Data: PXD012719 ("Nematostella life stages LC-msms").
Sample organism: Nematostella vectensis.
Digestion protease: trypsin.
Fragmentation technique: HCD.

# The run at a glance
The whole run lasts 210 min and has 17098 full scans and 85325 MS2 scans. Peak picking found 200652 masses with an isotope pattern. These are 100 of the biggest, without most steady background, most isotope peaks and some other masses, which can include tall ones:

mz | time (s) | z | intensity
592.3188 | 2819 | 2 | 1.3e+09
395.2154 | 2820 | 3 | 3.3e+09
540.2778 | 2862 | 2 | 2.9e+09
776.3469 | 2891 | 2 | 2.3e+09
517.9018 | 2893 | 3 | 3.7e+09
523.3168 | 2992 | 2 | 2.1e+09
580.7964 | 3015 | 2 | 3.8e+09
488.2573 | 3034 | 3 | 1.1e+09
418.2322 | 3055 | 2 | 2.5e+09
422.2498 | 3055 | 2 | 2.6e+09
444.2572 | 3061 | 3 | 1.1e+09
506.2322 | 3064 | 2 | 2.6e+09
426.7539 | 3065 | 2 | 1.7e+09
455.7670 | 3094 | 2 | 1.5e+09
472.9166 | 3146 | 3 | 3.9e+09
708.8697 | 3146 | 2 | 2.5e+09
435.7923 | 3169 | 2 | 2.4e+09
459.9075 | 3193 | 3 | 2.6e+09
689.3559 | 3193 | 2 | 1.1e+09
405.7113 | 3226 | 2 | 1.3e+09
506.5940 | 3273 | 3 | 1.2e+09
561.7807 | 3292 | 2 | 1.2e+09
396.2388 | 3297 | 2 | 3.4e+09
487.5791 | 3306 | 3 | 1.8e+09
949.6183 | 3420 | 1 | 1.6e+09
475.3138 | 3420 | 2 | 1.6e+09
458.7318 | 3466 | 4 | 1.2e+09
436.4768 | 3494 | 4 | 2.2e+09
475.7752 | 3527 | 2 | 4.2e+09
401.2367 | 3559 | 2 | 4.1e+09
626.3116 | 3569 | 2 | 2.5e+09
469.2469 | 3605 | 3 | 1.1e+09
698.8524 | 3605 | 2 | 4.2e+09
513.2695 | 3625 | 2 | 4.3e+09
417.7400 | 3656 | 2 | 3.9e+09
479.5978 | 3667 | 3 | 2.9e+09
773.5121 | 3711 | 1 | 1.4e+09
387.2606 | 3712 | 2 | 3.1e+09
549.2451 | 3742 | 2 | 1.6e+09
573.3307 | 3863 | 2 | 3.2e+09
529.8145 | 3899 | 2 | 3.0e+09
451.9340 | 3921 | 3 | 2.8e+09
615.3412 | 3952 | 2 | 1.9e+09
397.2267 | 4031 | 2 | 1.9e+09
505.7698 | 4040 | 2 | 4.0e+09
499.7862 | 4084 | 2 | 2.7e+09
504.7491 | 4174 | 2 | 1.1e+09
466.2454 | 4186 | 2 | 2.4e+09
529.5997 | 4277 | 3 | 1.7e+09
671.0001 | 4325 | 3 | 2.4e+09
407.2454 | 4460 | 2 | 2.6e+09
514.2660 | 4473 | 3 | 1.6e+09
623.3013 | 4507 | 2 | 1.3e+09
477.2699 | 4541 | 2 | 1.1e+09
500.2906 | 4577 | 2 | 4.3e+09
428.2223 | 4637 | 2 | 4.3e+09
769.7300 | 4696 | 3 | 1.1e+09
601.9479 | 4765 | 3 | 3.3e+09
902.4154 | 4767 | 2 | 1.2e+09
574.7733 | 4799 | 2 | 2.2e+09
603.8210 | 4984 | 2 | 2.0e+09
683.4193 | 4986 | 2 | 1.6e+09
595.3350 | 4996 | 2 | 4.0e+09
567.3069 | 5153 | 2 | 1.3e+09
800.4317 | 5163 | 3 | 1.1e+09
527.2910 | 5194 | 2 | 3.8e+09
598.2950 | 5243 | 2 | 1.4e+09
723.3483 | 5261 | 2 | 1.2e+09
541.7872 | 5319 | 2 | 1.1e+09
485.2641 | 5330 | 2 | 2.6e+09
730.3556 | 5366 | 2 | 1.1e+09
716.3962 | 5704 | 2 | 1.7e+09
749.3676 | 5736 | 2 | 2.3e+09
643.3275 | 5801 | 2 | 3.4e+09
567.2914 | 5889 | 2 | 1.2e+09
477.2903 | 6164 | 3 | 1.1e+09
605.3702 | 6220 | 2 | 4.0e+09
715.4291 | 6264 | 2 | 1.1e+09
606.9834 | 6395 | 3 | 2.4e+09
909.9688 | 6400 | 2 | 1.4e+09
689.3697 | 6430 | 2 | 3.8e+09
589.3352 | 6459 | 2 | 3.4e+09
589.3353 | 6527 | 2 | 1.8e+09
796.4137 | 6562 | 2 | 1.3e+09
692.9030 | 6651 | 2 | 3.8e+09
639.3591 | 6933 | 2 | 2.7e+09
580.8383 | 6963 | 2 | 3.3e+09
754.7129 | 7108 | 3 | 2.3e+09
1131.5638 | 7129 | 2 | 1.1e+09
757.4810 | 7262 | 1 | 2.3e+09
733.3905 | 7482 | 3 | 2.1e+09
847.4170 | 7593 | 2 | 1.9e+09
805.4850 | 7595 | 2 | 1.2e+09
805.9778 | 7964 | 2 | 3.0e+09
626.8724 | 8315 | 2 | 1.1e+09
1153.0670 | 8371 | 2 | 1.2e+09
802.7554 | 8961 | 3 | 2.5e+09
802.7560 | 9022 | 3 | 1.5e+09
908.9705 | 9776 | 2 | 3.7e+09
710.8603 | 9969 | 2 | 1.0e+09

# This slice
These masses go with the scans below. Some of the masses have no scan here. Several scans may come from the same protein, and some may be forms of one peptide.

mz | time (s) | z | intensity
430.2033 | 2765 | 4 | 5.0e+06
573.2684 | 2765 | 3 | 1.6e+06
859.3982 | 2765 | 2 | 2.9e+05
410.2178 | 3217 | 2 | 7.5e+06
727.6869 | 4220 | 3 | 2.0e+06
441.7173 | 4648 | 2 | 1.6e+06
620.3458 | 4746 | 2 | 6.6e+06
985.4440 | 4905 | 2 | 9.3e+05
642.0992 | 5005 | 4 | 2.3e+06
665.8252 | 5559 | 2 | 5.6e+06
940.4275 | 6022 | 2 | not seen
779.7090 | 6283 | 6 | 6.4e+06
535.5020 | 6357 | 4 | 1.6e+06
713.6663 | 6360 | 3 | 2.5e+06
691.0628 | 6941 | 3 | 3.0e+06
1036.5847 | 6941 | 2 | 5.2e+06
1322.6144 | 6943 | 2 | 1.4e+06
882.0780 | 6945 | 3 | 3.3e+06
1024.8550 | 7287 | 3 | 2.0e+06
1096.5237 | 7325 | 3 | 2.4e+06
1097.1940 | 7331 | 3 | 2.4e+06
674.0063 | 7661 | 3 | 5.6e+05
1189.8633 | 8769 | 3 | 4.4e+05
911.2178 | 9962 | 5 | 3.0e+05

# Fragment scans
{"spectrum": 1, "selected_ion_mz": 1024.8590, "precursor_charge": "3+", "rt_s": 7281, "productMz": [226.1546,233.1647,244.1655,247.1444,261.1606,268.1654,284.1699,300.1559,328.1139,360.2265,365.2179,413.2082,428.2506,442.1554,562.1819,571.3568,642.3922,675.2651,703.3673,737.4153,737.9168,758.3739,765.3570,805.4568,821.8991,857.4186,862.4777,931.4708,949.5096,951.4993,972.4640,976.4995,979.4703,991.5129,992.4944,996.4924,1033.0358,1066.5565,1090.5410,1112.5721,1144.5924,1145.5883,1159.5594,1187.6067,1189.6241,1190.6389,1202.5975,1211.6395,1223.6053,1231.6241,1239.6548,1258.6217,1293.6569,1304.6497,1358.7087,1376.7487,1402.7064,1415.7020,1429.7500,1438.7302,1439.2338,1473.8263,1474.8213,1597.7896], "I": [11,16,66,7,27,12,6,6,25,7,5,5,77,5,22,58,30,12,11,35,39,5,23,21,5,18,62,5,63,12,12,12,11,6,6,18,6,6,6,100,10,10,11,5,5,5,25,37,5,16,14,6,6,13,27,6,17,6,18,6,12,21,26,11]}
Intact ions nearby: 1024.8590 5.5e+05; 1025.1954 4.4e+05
Suggested sequence: LFVEDVKEQNPDDIAFVYSGYAPLSVR isolated at M+1 [very likely, 90%]
Protein: Vacuolar protein sorting-associated protein 33A (NEMVEDRAFT_v1g95934, A7RWL2)
Ion assignments: 233.1647 is a2, 247.1444 is int(FV), 261.1606 is b2, 300.1559 is int(DIA), 328.1139 is int(PDD), 360.2265 is b3, 442.1554 is int(NPDD), 571.3568 is y5, 642.3922 is y6, 703.3673 is b6, 765.3570 is b13++, 805.4568 is y7, 821.8991 is b14++, 857.4186 is b15++, 862.4777 is y8, 949.5096 is y9, 992.4944 is y18++, 1112.5721 is y10, 1202.5975 is b10, 1211.6395 is y11, 1358.7087 is y12, 1429.7500 is y13

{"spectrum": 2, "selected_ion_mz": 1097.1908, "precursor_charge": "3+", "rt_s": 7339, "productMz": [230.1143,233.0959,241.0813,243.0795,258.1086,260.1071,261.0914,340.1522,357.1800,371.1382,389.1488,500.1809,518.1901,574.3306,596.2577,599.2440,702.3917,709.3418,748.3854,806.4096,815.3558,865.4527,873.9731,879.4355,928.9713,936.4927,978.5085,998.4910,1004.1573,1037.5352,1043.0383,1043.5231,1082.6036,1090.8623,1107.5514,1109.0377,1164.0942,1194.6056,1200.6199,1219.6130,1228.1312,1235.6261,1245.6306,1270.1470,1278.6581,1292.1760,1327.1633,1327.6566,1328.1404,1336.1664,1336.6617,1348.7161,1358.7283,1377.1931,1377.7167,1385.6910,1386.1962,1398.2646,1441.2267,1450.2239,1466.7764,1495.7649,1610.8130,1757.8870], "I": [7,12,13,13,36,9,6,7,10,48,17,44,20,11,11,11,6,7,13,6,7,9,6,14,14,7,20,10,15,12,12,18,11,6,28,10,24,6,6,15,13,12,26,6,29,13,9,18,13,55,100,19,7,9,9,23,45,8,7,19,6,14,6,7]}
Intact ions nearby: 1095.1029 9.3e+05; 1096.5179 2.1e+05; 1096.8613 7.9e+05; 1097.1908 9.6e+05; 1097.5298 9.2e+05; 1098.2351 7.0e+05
Suggested sequence: EMQEVDTQLEEVVFDHLHATAYQGTALGR isolated at M+2 [near certain, 99%]
Protein: Mitochondrial-processing peptidase subunit beta (NEMVEDRAFT_v1g168160, A7S9Y6)
Ion assignments: 230.1143 is int(TQ), 233.0959 is a2, 243.0795 is b2-H2O, 258.1086 is int(QE), 260.1071 is int(MQ), 261.0914 is b2, 357.1800 is int(QEV), 371.1382 is b3-H2O, 389.1488 is b3, 500.1809 is b4-H2O, 518.1901 is b4, 574.3306 is y6, 599.2440 is b5-H2O, 702.3917 is y7, 748.3854 is y14++, 865.4527 is y8, 879.4355 is y16++, 928.9713 is y17++, 936.4927 is y9, 978.5085 is y18++, 1037.5352 is y10, 1043.0383 is y19++, 1090.8623 is parent-NH3+++, 1107.5514 is y20++, 1164.0942 is y21++, 1219.6130 is y22-NH3++, 1228.1312 is y22++, 1245.6306 is y12, 1270.1470 is y23-NH3++, 1278.6581 is y23++, 1327.1633 is y24-H2O++, 1327.6566 is y24-NH3++, 1336.1664 is y24++, 1336.6617 is y24++ isotope, 1358.7283 is y13, 1377.1931 is y25-NH3++, 1385.6910 is y25++, 1386.1962 is y25++ isotope, 1441.2267 is y26-H2O++, 1450.2239 is y26++, 1495.7649 is y14, 1610.8130 is y15, 1757.8870 is y16

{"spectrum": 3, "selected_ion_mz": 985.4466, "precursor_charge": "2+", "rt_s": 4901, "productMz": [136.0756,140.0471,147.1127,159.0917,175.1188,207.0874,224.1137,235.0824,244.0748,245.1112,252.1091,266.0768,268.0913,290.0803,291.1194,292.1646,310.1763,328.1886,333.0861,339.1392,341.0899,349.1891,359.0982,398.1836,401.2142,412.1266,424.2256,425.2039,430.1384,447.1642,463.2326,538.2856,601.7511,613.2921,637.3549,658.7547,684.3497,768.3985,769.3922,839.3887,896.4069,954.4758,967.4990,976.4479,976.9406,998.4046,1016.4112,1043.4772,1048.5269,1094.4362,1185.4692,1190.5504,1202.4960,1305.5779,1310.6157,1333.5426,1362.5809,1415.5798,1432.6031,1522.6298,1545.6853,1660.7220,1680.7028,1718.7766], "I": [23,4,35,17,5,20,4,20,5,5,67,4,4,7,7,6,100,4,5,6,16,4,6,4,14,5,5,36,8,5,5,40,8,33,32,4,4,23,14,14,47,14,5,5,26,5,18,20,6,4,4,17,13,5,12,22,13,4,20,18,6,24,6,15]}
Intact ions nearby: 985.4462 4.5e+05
Suggested sequence: HNSGTYNNQWMVLDYK [near certain, 99%]
Protein: Phospholipase B-like (NEMVEDRAFT_v1g167825, A7S8R6)
Ion assignments: 136.0756 is immonium Y, 147.1127 is y1, 159.0917 is immonium W, 224.1137 is a2, 235.0824 is b2-NH3, 252.1091 is b2, 292.1646 is y2-H2O, 310.1763 is y2, 328.1886 is int(VLD), 339.1392 is b3, 425.2039 is y3, 538.2856 is y4, 601.7511 is b10++, 637.3549 is y5, 658.7547 is b11-NH3++, 768.3985 is y6, 954.4758 is y7, 976.4479 is parent-H2O++, 976.9406 is parent-NH3++, 998.4046 is b9-H2O, 1016.4112 is b9, 1185.4692 is b10-NH3, 1202.4960 is b10, 1310.6157 is y10, 1333.5426 is b11, 1415.5798 is b12-NH3, 1432.6031 is b12, 1545.6853 is b13, 1660.7220 is b14, 1718.7766 is y14

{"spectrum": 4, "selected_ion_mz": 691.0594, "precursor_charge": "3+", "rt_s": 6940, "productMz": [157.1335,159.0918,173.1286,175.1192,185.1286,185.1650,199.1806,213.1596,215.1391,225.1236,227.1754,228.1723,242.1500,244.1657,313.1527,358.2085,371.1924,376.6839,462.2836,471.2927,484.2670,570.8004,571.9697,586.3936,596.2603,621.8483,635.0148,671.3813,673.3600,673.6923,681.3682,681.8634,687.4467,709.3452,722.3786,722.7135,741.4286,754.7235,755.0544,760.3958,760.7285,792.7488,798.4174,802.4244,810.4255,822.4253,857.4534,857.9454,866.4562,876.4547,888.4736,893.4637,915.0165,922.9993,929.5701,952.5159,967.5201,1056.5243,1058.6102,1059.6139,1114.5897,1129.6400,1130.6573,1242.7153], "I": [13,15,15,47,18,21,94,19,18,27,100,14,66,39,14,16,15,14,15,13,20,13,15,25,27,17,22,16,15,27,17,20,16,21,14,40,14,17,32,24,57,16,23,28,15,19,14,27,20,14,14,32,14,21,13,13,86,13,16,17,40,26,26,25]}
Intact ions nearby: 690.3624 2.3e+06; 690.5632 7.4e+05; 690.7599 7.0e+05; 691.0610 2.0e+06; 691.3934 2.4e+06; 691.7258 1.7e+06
Suggested sequence: LLIQFDVKFPENGVLNPK [near certain, 99%]
Protein: DnaJ homolog subfamily A member 1 (NEMVEDRAFT_v1g241689, A7RZ26)
Ion assignments: 199.1806 is a2, 227.1754 is b2, 244.1657 is y2, 358.2085 is y3, 471.2927 is y4, 484.2670 is y9++, 621.8483 is y11++, 671.3813 is y12++, 741.4286 is y7, 802.4244 is y14++, 857.4534 is y15-H2O++, 857.9454 is y15-NH3++, 866.4562 is y15++, 922.9993 is y16++, 967.5201 is y9, 1114.5897 is y10

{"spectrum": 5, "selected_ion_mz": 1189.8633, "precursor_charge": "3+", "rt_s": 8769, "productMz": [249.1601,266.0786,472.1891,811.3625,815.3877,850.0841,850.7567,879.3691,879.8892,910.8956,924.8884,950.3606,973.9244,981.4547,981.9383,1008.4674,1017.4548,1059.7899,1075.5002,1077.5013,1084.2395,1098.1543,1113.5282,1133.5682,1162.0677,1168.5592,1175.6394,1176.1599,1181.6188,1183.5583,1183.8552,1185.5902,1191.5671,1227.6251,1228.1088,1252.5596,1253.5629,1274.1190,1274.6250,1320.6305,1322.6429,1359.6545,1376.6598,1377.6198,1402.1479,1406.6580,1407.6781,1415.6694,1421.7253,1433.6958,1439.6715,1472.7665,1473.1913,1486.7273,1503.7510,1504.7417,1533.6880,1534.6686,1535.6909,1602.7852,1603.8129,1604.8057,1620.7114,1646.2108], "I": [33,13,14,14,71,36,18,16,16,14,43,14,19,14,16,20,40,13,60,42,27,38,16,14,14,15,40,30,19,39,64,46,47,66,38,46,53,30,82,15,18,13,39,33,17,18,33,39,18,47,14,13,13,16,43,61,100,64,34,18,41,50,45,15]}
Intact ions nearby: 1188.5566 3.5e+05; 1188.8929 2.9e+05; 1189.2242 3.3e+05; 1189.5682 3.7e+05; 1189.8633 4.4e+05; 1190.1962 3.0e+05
Suggested sequence: IYDEGGEDAIKGGGEGGGFHSPMDIFDMFFGTGR isolated at M+1 [very likely, 90%]
Protein: DnaJ homolog subfamily A member 1 (NEMVEDRAFT_v1g241689, A7RZ26)
Ion assignments: 249.1601 is a2, 815.3877 is y7, 950.3606 is b9, 973.9244 is b20++, 981.4547 is y17++, 1017.4548 is b21++, 1077.5013 is y9, 1183.8552 is parent-NH3+++, 1191.5671 is b11, 1252.5596 is y24++, 1402.1479 is y27++, 1533.6880 is y13, 1620.7114 is y14

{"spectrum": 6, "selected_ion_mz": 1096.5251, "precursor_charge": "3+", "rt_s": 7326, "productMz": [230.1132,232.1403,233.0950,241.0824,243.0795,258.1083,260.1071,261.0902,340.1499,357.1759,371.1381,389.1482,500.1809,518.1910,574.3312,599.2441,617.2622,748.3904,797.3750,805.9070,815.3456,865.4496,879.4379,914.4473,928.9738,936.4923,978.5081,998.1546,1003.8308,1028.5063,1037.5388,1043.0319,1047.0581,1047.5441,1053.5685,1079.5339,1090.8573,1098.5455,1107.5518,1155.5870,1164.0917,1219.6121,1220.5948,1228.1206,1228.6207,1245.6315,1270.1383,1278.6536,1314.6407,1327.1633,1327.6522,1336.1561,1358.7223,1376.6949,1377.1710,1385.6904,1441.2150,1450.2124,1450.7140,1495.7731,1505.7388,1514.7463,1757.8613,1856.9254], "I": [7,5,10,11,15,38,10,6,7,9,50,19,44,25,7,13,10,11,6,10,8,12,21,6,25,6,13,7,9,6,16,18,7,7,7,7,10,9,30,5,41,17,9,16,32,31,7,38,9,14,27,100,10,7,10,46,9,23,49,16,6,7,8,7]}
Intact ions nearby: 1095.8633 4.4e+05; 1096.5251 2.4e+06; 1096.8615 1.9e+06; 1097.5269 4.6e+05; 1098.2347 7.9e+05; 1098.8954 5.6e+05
Suggested sequence: EMQEVDTQLEEVVFDHLHATAYQGTALGR [near certain, 99%]
Protein: Mitochondrial-processing peptidase subunit beta (NEMVEDRAFT_v1g168160, A7S9Y6)
Ion assignments: 230.1132 is int(TQ), 232.1403 is y2, 233.0950 is a2, 243.0795 is b2-H2O, 258.1083 is int(QE), 260.1071 is int(MQ), 261.0902 is b2, 357.1759 is int(QEV), 371.1381 is b3-H2O, 389.1482 is b3, 500.1809 is b4-H2O, 518.1910 is b4, 574.3312 is y6, 599.2441 is b5-H2O, 617.2622 is b5, 748.3904 is y14++, 805.9070 is y15++, 865.4496 is y8, 879.4379 is y16++, 928.9738 is y17++, 936.4923 is y9, 978.5081 is y18++, 1037.5388 is y10, 1043.0319 is y19++, 1090.8573 is parent-NH3+++, 1098.5455 is y20-H2O++, 1107.5518 is y20++, 1155.5870 is y21-NH3++, 1164.0917 is y21++, 1219.6121 is y22-NH3++, 1228.1206 is y22++, 1228.6207 is y22++ isotope, 1245.6315 is y12, 1270.1383 is y23-NH3++, 1278.6536 is y23++, 1327.1633 is y24-H2O++, 1327.6522 is y24-NH3++, 1336.1561 is y24++, 1358.7223 is y13, 1376.6949 is y25-H2O++, 1377.1710 is y25-NH3++, 1385.6904 is y25++, 1441.2150 is y26-H2O++, 1450.2124 is y26++, 1450.7140 is y26++ isotope, 1495.7731 is y14, 1505.7388 is y27-NH3++, 1757.8613 is y16, 1856.9254 is y17

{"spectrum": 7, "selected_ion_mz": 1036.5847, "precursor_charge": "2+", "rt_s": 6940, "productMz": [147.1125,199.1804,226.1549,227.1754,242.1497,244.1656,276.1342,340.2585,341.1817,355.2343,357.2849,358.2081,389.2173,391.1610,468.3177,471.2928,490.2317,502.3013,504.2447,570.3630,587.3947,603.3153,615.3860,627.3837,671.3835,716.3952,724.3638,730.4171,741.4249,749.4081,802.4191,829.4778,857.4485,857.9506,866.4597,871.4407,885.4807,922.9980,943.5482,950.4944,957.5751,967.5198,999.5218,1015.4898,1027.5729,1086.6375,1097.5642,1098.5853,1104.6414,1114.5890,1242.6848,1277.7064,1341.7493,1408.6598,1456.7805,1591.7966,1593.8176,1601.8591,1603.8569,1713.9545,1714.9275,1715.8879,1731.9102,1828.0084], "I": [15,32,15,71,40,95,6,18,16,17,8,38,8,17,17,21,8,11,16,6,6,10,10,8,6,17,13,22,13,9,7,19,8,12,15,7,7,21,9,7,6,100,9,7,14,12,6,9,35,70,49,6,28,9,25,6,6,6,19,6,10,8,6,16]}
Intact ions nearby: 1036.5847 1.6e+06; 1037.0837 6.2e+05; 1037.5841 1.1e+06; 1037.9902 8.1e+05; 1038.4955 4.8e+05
Suggested sequence: LLIQFDVKFPENGVLNPK isolated at M+1 [near certain, 99%]
Protein: DnaJ homolog subfamily A member 1 (NEMVEDRAFT_v1g241689, A7RZ26)
Ion assignments: 147.1125 is y1, 199.1804 is a2, 226.1549 is y2-H2O, 227.1754 is b2, 242.1497 is int(IQ), 244.1656 is y2, 276.1342 is int(QF), 340.2585 is b3, 341.1817 is y3-NH3, 355.2343 is int(LIQ), 358.2081 is y3, 389.2173 is int(IQF), 391.1610 is int(QFD), 468.3177 is b4, 471.2928 is y4, 490.2317 is int(QFDV), 502.3013 is int(LIQF), 504.2447 is int(IQFD), 570.3630 is y5, 587.3947 is a5, 615.3860 is b5, 627.3837 is y6, 671.3835 is y12++, 730.4171 is b6, 741.4249 is y7, 829.4778 is b7, 857.4485 is y15-H2O++, 857.9506 is y15-NH3++, 866.4597 is y15++, 922.9980 is y16++, 950.4944 is y9-NH3, 957.5751 is b8, 967.5198 is y9, 1027.5729 is parent-NH3++, 1086.6375 is b9-H2O, 1097.5642 is y10-NH3, 1104.6414 is b9, 1114.5890 is y10, 1242.6848 is y11, 1341.7493 is y12, 1456.7805 is y13, 1603.8569 is y14, 1713.9545 is b15, 1731.9102 is y15, 1828.0084 is b16

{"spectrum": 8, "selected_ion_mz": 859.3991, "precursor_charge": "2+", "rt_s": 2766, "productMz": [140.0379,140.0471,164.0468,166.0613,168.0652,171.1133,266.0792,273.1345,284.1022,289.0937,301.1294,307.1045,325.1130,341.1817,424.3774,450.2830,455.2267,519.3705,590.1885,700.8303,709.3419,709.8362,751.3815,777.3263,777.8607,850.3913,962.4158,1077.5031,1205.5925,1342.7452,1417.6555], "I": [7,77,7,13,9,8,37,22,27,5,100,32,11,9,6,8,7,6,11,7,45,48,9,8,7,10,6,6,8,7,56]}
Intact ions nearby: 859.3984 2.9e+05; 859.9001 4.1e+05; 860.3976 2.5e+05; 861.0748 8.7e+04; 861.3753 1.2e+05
Suggested sequence: YHPDKNPDEGDRFK [very likely, 90%]
Protein: DnaJ homolog subfamily A member 1 (NEMVEDRAFT_v1g241689, A7RZ26)
Ion assignments: 273.1345 is a2, 301.1294 is b2, 341.1817 is int(PDK), 450.2830 is y3, 455.2267 is int(PDKN), 700.8303 is y12-NH3++, 709.3419 is y12++, 751.3815 is y6, 777.8607 is y13++, 850.3913 is parent-H2O++, 1077.5031 is y9, 1205.5925 is y10, 1417.6555 is y12

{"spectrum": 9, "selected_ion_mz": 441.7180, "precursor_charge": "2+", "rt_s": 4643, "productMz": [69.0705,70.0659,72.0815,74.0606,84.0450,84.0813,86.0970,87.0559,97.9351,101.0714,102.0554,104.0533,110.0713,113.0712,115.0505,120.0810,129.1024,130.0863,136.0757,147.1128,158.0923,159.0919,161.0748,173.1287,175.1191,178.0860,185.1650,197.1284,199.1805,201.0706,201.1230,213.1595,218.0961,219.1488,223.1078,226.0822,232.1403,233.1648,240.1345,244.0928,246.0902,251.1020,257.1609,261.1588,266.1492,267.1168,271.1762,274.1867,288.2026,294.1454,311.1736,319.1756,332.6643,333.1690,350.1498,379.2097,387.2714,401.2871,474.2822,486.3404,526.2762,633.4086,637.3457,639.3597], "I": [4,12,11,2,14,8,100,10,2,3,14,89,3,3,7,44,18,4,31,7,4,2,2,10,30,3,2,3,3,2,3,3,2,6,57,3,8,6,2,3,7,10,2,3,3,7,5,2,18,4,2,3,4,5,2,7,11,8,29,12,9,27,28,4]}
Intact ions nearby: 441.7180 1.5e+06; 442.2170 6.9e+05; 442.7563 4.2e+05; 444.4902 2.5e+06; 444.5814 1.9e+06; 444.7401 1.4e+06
Suggested sequence: GGMYWLR [near certain, 98%]
Protein: Mitochondrial-processing peptidase subunit beta (NEMVEDRAFT_v1g168160, A7S9Y6)
Ion assignments: 86.0970 is immonium L/I, 87.0559 is a2, 104.0533 is immonium M, 115.0505 is b2, 136.0757 is immonium Y, 158.0923 is y1-NH3, 159.0919 is immonium W, 175.1191 is y1, 218.0961 is a3, 246.0902 is b3, 271.1762 is y2-NH3, 288.2026 is y2, 319.1756 is y4++, 350.1498 is int(YW), 474.2822 is y3, 637.3457 is y4

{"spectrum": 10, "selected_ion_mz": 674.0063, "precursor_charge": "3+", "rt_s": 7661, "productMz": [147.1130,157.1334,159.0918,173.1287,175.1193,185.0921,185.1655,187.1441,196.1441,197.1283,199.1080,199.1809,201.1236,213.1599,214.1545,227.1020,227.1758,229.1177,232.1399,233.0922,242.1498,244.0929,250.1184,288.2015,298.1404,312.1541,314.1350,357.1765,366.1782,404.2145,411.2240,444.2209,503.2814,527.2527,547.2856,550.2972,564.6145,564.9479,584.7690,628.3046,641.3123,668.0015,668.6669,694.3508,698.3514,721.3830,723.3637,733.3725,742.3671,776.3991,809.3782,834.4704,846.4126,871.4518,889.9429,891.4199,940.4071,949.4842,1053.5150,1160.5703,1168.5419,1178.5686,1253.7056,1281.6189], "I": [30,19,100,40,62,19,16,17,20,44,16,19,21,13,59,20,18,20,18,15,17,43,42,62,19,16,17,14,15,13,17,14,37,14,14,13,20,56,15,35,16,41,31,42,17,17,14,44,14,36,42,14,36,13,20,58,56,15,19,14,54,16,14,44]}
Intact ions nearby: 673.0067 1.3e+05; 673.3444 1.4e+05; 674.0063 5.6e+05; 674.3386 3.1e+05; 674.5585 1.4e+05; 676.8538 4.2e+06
Suggested sequence: QISPEAILDIMDFKEDR [near certain, 99%]
Protein: Phosphopantothenate--cysteine ligase (NEMVEDRAFT_v1g163564, A7RWM5)
Ion assignments: 175.1193 is y1, 214.1545 is a2, 242.1498 is b2, 298.1404 is int(PEA), 312.1541 is b3-NH3, 314.1350 is int(SPE), 411.2240 is int(PEAI), 527.2527 is y8++, 547.2856 is y4, 564.6145 is y14+++, 584.7690 is y9++, 641.3123 is y10++, 668.0015 is parent-H2O+++, 694.3508 is y5, 721.3830 is b7-H2O, 733.3725 is y12++, 809.3782 is y6, 834.4704 is b8-H2O, 846.4126 is y14++, 889.9429 is y15++, 940.4071 is y7, 1053.5150 is y8, 1168.5419 is y9, 1281.6189 is y10

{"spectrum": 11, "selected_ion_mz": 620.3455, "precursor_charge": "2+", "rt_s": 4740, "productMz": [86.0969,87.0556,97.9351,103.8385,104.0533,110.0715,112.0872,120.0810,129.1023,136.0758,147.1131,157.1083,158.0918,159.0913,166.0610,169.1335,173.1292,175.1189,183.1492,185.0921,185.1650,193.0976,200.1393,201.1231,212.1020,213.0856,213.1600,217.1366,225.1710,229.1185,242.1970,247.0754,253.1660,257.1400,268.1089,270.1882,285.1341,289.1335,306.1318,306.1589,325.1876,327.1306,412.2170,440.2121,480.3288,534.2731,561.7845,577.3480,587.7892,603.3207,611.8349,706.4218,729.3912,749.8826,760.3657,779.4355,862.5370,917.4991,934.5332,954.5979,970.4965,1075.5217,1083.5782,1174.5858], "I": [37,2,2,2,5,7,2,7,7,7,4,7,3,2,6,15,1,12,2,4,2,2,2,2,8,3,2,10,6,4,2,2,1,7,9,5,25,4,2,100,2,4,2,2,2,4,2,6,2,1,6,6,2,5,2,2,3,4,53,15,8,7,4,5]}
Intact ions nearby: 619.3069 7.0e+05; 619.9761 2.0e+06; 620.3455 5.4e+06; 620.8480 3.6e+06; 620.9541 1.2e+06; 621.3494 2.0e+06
Suggested sequence: RIPLPEIDMR [near certain, 99%]
Protein: Mitochondrial-processing peptidase subunit beta (NEMVEDRAFT_v1g168160, A7S9Y6)
Ion assignments: 86.0969 is immonium L/I, 104.0533 is immonium M, 112.0872 is immonium R-NH3, 157.1083 is y1-H2O, 158.0918 is y1-NH3, 175.1189 is y1, 201.1231 is int(ID-CO), 229.1185 is int(ID), 242.1970 is a2, 247.0754 is int(DM), 253.1660 is b2-NH3, 270.1882 is b2, 289.1335 is y2-NH3, 306.1589 is y2, 480.3288 is b4, 534.2731 is y4, 611.8349 is parent-NH3++, 706.4218 is b6, 760.3657 is y6, 917.4991 is b8-NH3, 934.5332 is b8, 970.4965 is y8, 1083.5782 is y9

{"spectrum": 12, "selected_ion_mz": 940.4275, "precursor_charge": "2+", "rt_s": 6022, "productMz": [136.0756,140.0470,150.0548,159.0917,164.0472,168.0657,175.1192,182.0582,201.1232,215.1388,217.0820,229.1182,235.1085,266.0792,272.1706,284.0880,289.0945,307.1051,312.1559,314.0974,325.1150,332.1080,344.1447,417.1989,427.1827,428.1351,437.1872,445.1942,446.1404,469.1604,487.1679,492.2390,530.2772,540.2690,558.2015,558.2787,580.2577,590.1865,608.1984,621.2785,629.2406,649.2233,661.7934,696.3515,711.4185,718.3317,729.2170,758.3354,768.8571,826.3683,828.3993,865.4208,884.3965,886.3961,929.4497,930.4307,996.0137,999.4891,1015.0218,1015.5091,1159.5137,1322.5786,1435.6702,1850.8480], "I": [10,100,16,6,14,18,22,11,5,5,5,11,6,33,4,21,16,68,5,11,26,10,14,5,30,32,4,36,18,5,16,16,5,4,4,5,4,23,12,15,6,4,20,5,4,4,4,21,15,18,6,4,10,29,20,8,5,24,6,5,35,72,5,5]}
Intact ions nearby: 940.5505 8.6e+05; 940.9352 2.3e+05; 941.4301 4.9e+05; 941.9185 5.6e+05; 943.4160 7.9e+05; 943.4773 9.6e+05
Suggested sequence: IDDTIYC[+57.0215]IQHEWMR [near certain, 99%]
Protein: Mitochondrial-processing peptidase subunit beta (NEMVEDRAFT_v1g168160, A7S9Y6)
Ion assignments: 136.0756 is immonium Y, 159.0917 is immonium W, 175.1192 is y1, 201.1232 is a2, 215.1388 is int(TI), 217.0820 is int(DT), 229.1182 is b2, 314.0974 is int(DDT-H2O), 332.1080 is int(DDT), 344.1447 is b3, 417.1989 is a4, 427.1827 is b4-H2O, 437.1872 is int(IYC[+57.0215]), 445.1942 is b4, 492.2390 is y3, 540.2690 is b5-H2O, 558.2787 is b5, 580.2577 is y8++, 621.2785 is y4, 661.7934 is y9++, 718.3317 is y10++, 758.3354 is y5, 768.8571 is y11++, 826.3683 is y12++, 886.3961 is y6, 999.4891 is y7, 1159.5137 is y8, 1322.5786 is y9, 1435.6702 is y10

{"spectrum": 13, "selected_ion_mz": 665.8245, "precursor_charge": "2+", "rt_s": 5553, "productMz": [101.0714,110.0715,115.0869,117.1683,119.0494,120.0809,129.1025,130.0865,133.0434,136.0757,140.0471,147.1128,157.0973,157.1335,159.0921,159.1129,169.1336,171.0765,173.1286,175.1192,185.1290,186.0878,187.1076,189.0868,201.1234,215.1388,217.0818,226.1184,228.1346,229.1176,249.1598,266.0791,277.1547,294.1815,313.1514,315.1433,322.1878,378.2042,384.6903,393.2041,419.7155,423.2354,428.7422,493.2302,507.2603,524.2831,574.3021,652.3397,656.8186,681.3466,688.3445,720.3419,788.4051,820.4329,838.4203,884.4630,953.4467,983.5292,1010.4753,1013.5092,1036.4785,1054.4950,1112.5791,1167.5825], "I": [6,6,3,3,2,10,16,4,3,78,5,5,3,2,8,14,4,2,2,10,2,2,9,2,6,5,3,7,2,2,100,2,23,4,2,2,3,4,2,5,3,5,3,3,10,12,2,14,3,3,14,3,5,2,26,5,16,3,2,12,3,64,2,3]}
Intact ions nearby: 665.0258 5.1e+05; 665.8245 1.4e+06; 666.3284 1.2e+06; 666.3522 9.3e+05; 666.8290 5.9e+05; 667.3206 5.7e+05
Suggested sequence: YITDWQTTFR [near certain, 99%]
Protein: EF-hand domain-containing protein (NEMVEDRAFT_v1g236562, A7RRG9)
Ion assignments: 101.0714 is immonium Q, 120.0809 is immonium F, 136.0757 is immonium Y, 159.0921 is immonium W, 175.1192 is y1, 189.0868 is int(TD-CO), 215.1388 is int(IT), 217.0818 is int(TD), 249.1598 is a2, 277.1547 is b2, 315.1433 is int(WQ), 322.1878 is y2, 378.2042 is b3, 419.7155 is y6++, 423.2354 is y3, 493.2302 is b4, 507.2603 is y4-NH3, 524.2831 is y4, 652.3397 is y5, 656.8186 is parent-H2O++, 838.4203 is y6, 953.4467 is y7, 1036.4785 is y8-H2O, 1054.4950 is y8, 1167.5825 is y9

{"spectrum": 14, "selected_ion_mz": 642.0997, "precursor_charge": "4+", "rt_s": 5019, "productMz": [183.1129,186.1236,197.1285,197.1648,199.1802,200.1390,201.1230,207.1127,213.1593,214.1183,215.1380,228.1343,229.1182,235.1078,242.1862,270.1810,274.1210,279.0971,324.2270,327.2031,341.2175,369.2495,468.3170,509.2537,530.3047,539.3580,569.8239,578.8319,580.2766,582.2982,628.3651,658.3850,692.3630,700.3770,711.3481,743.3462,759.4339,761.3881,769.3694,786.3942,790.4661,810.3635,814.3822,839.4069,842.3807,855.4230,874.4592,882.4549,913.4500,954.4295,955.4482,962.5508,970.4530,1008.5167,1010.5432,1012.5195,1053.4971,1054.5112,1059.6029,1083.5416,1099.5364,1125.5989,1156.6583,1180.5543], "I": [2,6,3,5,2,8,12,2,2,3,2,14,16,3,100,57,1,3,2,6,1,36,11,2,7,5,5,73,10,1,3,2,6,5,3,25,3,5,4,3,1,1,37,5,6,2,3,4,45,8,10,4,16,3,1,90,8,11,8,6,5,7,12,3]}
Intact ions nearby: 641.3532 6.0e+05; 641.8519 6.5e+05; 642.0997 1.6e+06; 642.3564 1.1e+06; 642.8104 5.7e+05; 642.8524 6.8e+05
Suggested sequence: VKETAYYDILNVPPTATATEIKK [very likely, 90%]
Protein: DnaJ homolog subfamily A member 1 (NEMVEDRAFT_v1g241689, A7RZ26)
Ion assignments: 530.3047 is y10++, 569.8239 is y11-H2O++, 578.8319 is y11++, 628.3651 is y12++, 692.3630 is b6, 790.4661 is y7, 855.4230 is b7, 962.5508 is y9, 970.4530 is b8, 1010.5432 is y18-NH3++, 1059.6029 is y10, 1083.5416 is b9, 1156.6583 is y11

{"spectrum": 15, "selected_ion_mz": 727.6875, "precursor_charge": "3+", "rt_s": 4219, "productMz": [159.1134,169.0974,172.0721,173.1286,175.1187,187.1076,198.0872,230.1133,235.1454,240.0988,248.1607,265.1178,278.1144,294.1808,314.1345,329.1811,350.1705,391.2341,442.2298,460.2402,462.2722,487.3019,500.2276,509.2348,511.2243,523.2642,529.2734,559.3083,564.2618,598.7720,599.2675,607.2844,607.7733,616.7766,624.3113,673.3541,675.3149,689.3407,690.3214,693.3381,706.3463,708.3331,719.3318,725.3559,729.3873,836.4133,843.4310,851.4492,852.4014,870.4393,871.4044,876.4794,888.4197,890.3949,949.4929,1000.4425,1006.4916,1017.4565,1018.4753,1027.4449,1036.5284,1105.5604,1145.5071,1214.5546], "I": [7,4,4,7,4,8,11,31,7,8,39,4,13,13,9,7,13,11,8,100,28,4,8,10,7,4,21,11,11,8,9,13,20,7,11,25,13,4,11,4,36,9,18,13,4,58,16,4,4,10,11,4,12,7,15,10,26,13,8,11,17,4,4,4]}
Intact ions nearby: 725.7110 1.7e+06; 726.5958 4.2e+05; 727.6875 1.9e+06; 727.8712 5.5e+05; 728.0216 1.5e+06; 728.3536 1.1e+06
Suggested sequence: QSSHALTYEQSLYNVPDTK [near certain, 99%]
Protein: Mitochondrial-processing peptidase subunit beta (NEMVEDRAFT_v1g168160, A7S9Y6)
Ion assignments: 198.0872 is b2-H2O, 248.1607 is y2, 265.1178 is int(TY), 278.1144 is int(YN), 314.1345 is int(PDT), 329.1811 is int(QSL), 442.2298 is y4-H2O, 460.2402 is y4, 500.2276 is b9-H2O++, 509.2348 is b9++, 511.2243 is b5, 559.3083 is y5, 564.2618 is b10-H2O++, 607.2844 is b6-NH3, 607.7733 is b11-H2O++, 616.7766 is b11++, 624.3113 is b6, 673.3541 is y6, 708.3331 is b7-NH3, 725.3559 is b7, 836.4133 is y7, 852.4014 is b15-H2O++, 871.4044 is b8-NH3, 888.4197 is b8, 949.4929 is y8, 1000.4425 is b9-NH3, 1017.4565 is b9, 1018.4753 is y18-NH3++, 1036.5284 is y9, 1145.5071 is b10, 1214.5546 is b11-H2O

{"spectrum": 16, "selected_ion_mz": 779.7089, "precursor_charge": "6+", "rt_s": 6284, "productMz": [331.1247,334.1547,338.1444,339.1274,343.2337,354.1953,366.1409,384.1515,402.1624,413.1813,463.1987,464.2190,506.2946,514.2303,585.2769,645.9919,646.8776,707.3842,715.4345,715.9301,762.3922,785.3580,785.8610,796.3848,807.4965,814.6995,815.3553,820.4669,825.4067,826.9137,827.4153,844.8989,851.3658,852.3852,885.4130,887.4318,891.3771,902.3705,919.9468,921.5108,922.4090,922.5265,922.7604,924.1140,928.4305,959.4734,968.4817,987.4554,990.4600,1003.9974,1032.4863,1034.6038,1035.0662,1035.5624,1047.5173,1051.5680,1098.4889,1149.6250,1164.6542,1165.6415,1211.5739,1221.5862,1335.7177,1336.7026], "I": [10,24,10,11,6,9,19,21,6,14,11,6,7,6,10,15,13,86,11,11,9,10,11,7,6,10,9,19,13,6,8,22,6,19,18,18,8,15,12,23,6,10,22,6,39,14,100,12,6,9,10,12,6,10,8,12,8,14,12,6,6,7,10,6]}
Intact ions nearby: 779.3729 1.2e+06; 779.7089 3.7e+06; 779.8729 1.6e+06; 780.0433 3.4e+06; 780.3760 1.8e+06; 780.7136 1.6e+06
Suggested sequence: no peptide assigned

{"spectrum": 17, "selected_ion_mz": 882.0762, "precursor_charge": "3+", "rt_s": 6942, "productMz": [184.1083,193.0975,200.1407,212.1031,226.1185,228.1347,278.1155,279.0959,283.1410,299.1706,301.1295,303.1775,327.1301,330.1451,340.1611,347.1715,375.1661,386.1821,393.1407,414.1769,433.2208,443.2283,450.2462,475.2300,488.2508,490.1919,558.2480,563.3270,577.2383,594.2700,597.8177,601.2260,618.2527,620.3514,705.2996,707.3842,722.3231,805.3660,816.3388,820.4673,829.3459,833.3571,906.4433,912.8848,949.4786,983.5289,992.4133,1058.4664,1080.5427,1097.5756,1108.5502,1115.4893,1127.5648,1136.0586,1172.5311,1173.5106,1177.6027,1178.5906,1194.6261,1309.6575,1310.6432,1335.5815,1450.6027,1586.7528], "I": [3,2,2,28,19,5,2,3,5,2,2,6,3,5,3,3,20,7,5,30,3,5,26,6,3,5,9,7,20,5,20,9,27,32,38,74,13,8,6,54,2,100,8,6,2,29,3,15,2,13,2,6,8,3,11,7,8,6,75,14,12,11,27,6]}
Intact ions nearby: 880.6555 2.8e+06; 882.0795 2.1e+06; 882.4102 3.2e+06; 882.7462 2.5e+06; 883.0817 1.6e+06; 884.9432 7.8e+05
Suggested sequence: [+42.0106]-AYHYQQPQGGYDPNYLSGIFQR [near certain, 99%]
Protein: EF-hand domain-containing protein (NEMVEDRAFT_v1g236562, A7RRG9)
Ion assignments: 184.1083 is int(PN-CO), 212.1031 is int(PN), 226.1185 is int(QP), 278.1155 is int(NY), 279.0959 is int(YD), 283.1410 is int(PQG), 301.1295 is int(YH), 303.1775 is y2, 327.1301 is int(DPN), 340.1611 is int(PQGG), 375.1661 is int(PNY), 386.1821 is a3, 393.1407 is int(GGYD), 414.1769 is b3, 433.2208 is y3-NH3, 450.2462 is y3, 488.2508 is int(PNYL), 490.1919 is int(YDPN), 558.2480 is b9++, 563.3270 is y4, 577.2383 is b4, 597.8177 is y10++, 618.2527 is int(PQGGYD), 620.3514 is y5, 705.2996 is b5, 707.3842 is y6, 805.3660 is a6, 816.3388 is b6-NH3, 820.4673 is y7, 833.3571 is b6, 906.4433 is y16++, 912.8848 is b15++, 983.5289 is y8, 1058.4664 is b8, 1080.5427 is y9-NH3, 1097.5756 is y9, 1115.4893 is b9, 1177.6027 is y10-NH3, 1194.6261 is y10, 1309.6575 is y11, 1335.5815 is b11, 1450.6027 is b12, 1586.7528 is y14

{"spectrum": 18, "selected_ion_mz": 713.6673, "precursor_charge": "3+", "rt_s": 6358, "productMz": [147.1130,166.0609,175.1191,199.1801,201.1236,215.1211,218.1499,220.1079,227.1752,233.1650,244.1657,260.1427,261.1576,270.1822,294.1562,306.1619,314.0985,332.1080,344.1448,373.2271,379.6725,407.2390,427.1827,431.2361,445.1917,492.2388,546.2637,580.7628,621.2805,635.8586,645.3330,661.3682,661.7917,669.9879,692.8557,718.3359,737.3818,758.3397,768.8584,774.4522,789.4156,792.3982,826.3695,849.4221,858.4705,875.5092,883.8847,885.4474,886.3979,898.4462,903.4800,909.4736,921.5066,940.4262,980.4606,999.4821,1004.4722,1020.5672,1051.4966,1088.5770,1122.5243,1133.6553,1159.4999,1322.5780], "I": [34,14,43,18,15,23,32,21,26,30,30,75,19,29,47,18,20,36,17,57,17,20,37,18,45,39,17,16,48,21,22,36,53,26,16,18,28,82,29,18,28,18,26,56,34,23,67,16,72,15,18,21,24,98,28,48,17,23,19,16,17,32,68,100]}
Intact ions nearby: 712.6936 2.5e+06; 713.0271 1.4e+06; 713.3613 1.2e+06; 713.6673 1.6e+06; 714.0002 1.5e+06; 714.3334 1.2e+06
Against scan 12, this peptide measures about 259.14 Da heavier. Shared peaks include that scan's y5, y6, y7, y9, y9++, y10++, y11++ and y12++.
Suggested sequence: MKIDDTIYC[+57.0215]IQHEWMR [near certain, 99%]
Protein: Mitochondrial-processing peptidase subunit beta (NEMVEDRAFT_v1g168160, A7S9Y6)
Ion assignments: 175.1191 is y1, 260.1427 is b2, 306.1619 is y2, 314.0985 is int(DDT-H2O), 332.1080 is int(DDT), 344.1448 is int(IDD), 373.2271 is b3, 379.6725 is y5++, 445.1917 is int(IDDT), 492.2388 is y3, 621.2805 is y4, 661.7917 is y9++, 669.9879 is y15+++, 718.3359 is y10++, 758.3397 is y5, 768.8584 is y11++, 826.3695 is y12++, 883.8847 is y13++, 886.3979 is y6, 940.4262 is y14++, 999.4821 is y7, 1004.4722 is y15++, 1322.5780 is y9

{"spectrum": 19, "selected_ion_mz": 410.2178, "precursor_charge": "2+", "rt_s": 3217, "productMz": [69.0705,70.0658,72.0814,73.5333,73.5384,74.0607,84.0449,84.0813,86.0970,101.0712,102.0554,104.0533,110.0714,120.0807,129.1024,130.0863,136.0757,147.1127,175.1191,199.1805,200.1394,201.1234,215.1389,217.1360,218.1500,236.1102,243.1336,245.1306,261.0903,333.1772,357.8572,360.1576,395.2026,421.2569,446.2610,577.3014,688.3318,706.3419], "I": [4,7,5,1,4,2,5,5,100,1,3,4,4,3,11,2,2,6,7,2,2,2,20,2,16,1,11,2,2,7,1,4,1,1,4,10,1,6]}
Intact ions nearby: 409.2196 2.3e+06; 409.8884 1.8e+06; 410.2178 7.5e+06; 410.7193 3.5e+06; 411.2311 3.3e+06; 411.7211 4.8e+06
Suggested sequence: IEMIDAK [near certain, 99%]
Protein: Mitochondrial-processing peptidase subunit beta (NEMVEDRAFT_v1g168160, A7S9Y6)
Ion assignments: 84.0449 is immonium E-H2O, 84.0813 is immonium K-NH3, 86.0970 is immonium L/I, 102.0554 is immonium E, 104.0533 is immonium M, 129.1024 is y1-H2O, 130.0863 is y1-NH3, 147.1127 is y1, 200.1394 is y2-H2O, 201.1234 is y2-NH3, 215.1389 is a2, 217.1360 is int(MI-CO), 218.1500 is y2, 243.1336 is b2, 245.1306 is int(MI), 261.0903 is int(EM), 333.1772 is y3, 360.1576 is int(MID), 446.2610 is y4, 577.3014 is y5, 688.3318 is y6-H2O, 706.3419 is y6

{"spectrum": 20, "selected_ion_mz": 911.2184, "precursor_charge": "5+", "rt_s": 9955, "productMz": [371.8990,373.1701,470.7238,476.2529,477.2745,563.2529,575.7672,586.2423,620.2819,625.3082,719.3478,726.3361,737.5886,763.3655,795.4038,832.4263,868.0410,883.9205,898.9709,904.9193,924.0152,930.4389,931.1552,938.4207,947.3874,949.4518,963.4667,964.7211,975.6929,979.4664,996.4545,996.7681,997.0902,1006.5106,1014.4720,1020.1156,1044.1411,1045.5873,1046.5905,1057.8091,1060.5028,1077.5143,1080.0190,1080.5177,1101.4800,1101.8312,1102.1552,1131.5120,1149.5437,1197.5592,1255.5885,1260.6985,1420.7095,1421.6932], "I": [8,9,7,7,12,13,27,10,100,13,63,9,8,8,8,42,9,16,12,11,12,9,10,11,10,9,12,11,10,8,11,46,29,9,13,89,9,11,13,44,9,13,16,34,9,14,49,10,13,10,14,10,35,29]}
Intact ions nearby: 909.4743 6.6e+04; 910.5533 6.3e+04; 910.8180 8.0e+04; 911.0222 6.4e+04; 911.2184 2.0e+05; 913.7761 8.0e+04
Suggested sequence: VRDDDMPLAHVAMSVEGC[+57.0215]GWTHPDYFALMVANMLVGSWDR isolated at M+3 [likely, 65%]; or VRDDDMPLAHVAMSVEGC[+57.0215]GWTHPDYFALMVAN[+0.9840]MLVGSWDR isolated at M+2 [long shot, 25%]
Deamidation and a 13C precursor both add about 1 Da.
Protein: Mitochondrial-processing peptidase subunit beta (NEMVEDRAFT_v1g168160, A7S9Y6)
Ion assignments, assuming the first: 373.1701 is int(SVEG), 563.2529 is y4, 575.7672 is b10++, 620.2819 is y5, 625.3082 is b11++, 719.3478 is y6, 726.3361 is b13++, 832.4263 is y7, 883.9205 is b16++, 963.4667 is y8, 996.4545 is b26+++, 1020.1156 is b27+++, 1057.8091 is b28+++, 1060.5028 is y9-NH3, 1077.5143 is y9, 1101.4800 is b29+++, 1131.5120 is y10-NH3

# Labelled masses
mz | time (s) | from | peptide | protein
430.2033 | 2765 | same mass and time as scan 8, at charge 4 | YHPDKNPDEGDRFK | DnaJ homolog subfamily A member 1 (A7RZ26)
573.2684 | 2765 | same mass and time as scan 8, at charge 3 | YHPDKNPDEGDRFK | DnaJ homolog subfamily A member 1 (A7RZ26)
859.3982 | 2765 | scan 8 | YHPDKNPDEGDRFK | DnaJ homolog subfamily A member 1 (A7RZ26)
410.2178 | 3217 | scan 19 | IEMIDAK | Mitochondrial-processing peptidase subunit beta (A7S9Y6)
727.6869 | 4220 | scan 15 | QSSHALTYEQSLYNVPDTK | Mitochondrial-processing peptidase subunit beta (A7S9Y6)
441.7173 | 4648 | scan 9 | GGMYWLR | Mitochondrial-processing peptidase subunit beta (A7S9Y6)
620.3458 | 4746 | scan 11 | RIPLPEIDMR | Mitochondrial-processing peptidase subunit beta (A7S9Y6)
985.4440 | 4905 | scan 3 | HNSGTYNNQWMVLDYK | Phospholipase B-like (A7S8R6)
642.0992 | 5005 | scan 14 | VKETAYYDILNVPPTATATEIKK | DnaJ homolog subfamily A member 1 (A7RZ26)
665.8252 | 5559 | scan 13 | YITDWQTTFR | EF-hand domain-containing protein (A7RRG9)
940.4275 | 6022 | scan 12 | IDDTIYC[+57.0215]IQHEWMR | Mitochondrial-processing peptidase subunit beta (A7S9Y6)
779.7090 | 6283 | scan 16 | unknown | -
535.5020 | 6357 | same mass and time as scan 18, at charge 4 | MKIDDTIYC[+57.0215]IQHEWMR | Mitochondrial-processing peptidase subunit beta (A7S9Y6)
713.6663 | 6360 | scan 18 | MKIDDTIYC[+57.0215]IQHEWMR | Mitochondrial-processing peptidase subunit beta (A7S9Y6)
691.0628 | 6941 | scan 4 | LLIQFDVKFPENGVLNPK | DnaJ homolog subfamily A member 1 (A7RZ26)
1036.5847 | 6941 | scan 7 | LLIQFDVKFPENGVLNPK isolated at M+1 | DnaJ homolog subfamily A member 1 (A7RZ26)
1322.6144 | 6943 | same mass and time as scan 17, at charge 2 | [+42.0106]-AYHYQQPQGGYDPNYLSGIFQR | EF-hand domain-containing protein (A7RRG9)
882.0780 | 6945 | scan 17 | [+42.0106]-AYHYQQPQGGYDPNYLSGIFQR | EF-hand domain-containing protein (A7RRG9)
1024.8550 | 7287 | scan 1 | LFVEDVKEQNPDDIAFVYSGYAPLSVR isolated at M+1 | Vacuolar protein sorting-associated protein 33A (A7RWL2)
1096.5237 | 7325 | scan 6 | EMQEVDTQLEEVVFDHLHATAYQGTALGR | Mitochondrial-processing peptidase subunit beta (A7S9Y6)
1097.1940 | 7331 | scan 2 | EMQEVDTQLEEVVFDHLHATAYQGTALGR isolated at M+2 | Mitochondrial-processing peptidase subunit beta (A7S9Y6)
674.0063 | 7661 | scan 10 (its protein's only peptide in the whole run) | QISPEAILDIMDFKEDR | Phosphopantothenate--cysteine ligase (A7RWM5) (rests on one peptide)
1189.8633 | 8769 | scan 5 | IYDEGGEDAIKGGGEGGGFHSPMDIFDMFFGTGR isolated at M+1 | DnaJ homolog subfamily A member 1 (A7RZ26)
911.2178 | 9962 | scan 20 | VRDDDMPLAHVAMSVEGC[+57.0215]GWTHPDYFALMVANMLVGSWDR isolated at M+3 (uncertain) | Mitochondrial-processing peptidase subunit beta (A7S9Y6)

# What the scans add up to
- Scans 2, 6, 9, 11, 12, 15, 18, 19 and 20: 8 peptides of Mitochondrial-processing peptidase subunit beta (NEMVEDRAFT_v1g168160, A7S9Y6). These scans cover residues 38-56, 178-206, 282-321, 368-383, 428-444 and 478-484 of its 485 residues.
- Scans 4, 5, 7, 8 and 14: 4 peptides of DnaJ homolog subfamily A member 1 (NEMVEDRAFT_v1g241689, A7RZ26). These scans cover residues 2-24, 33-46, 63-96 and 321-338 of its 403 residues.
- Scans 13 and 17: 2 peptides of EF-hand domain-containing protein (NEMVEDRAFT_v1g236562, A7RRG9). These scans cover residues 2-23 and 80-89 of its 181 residues.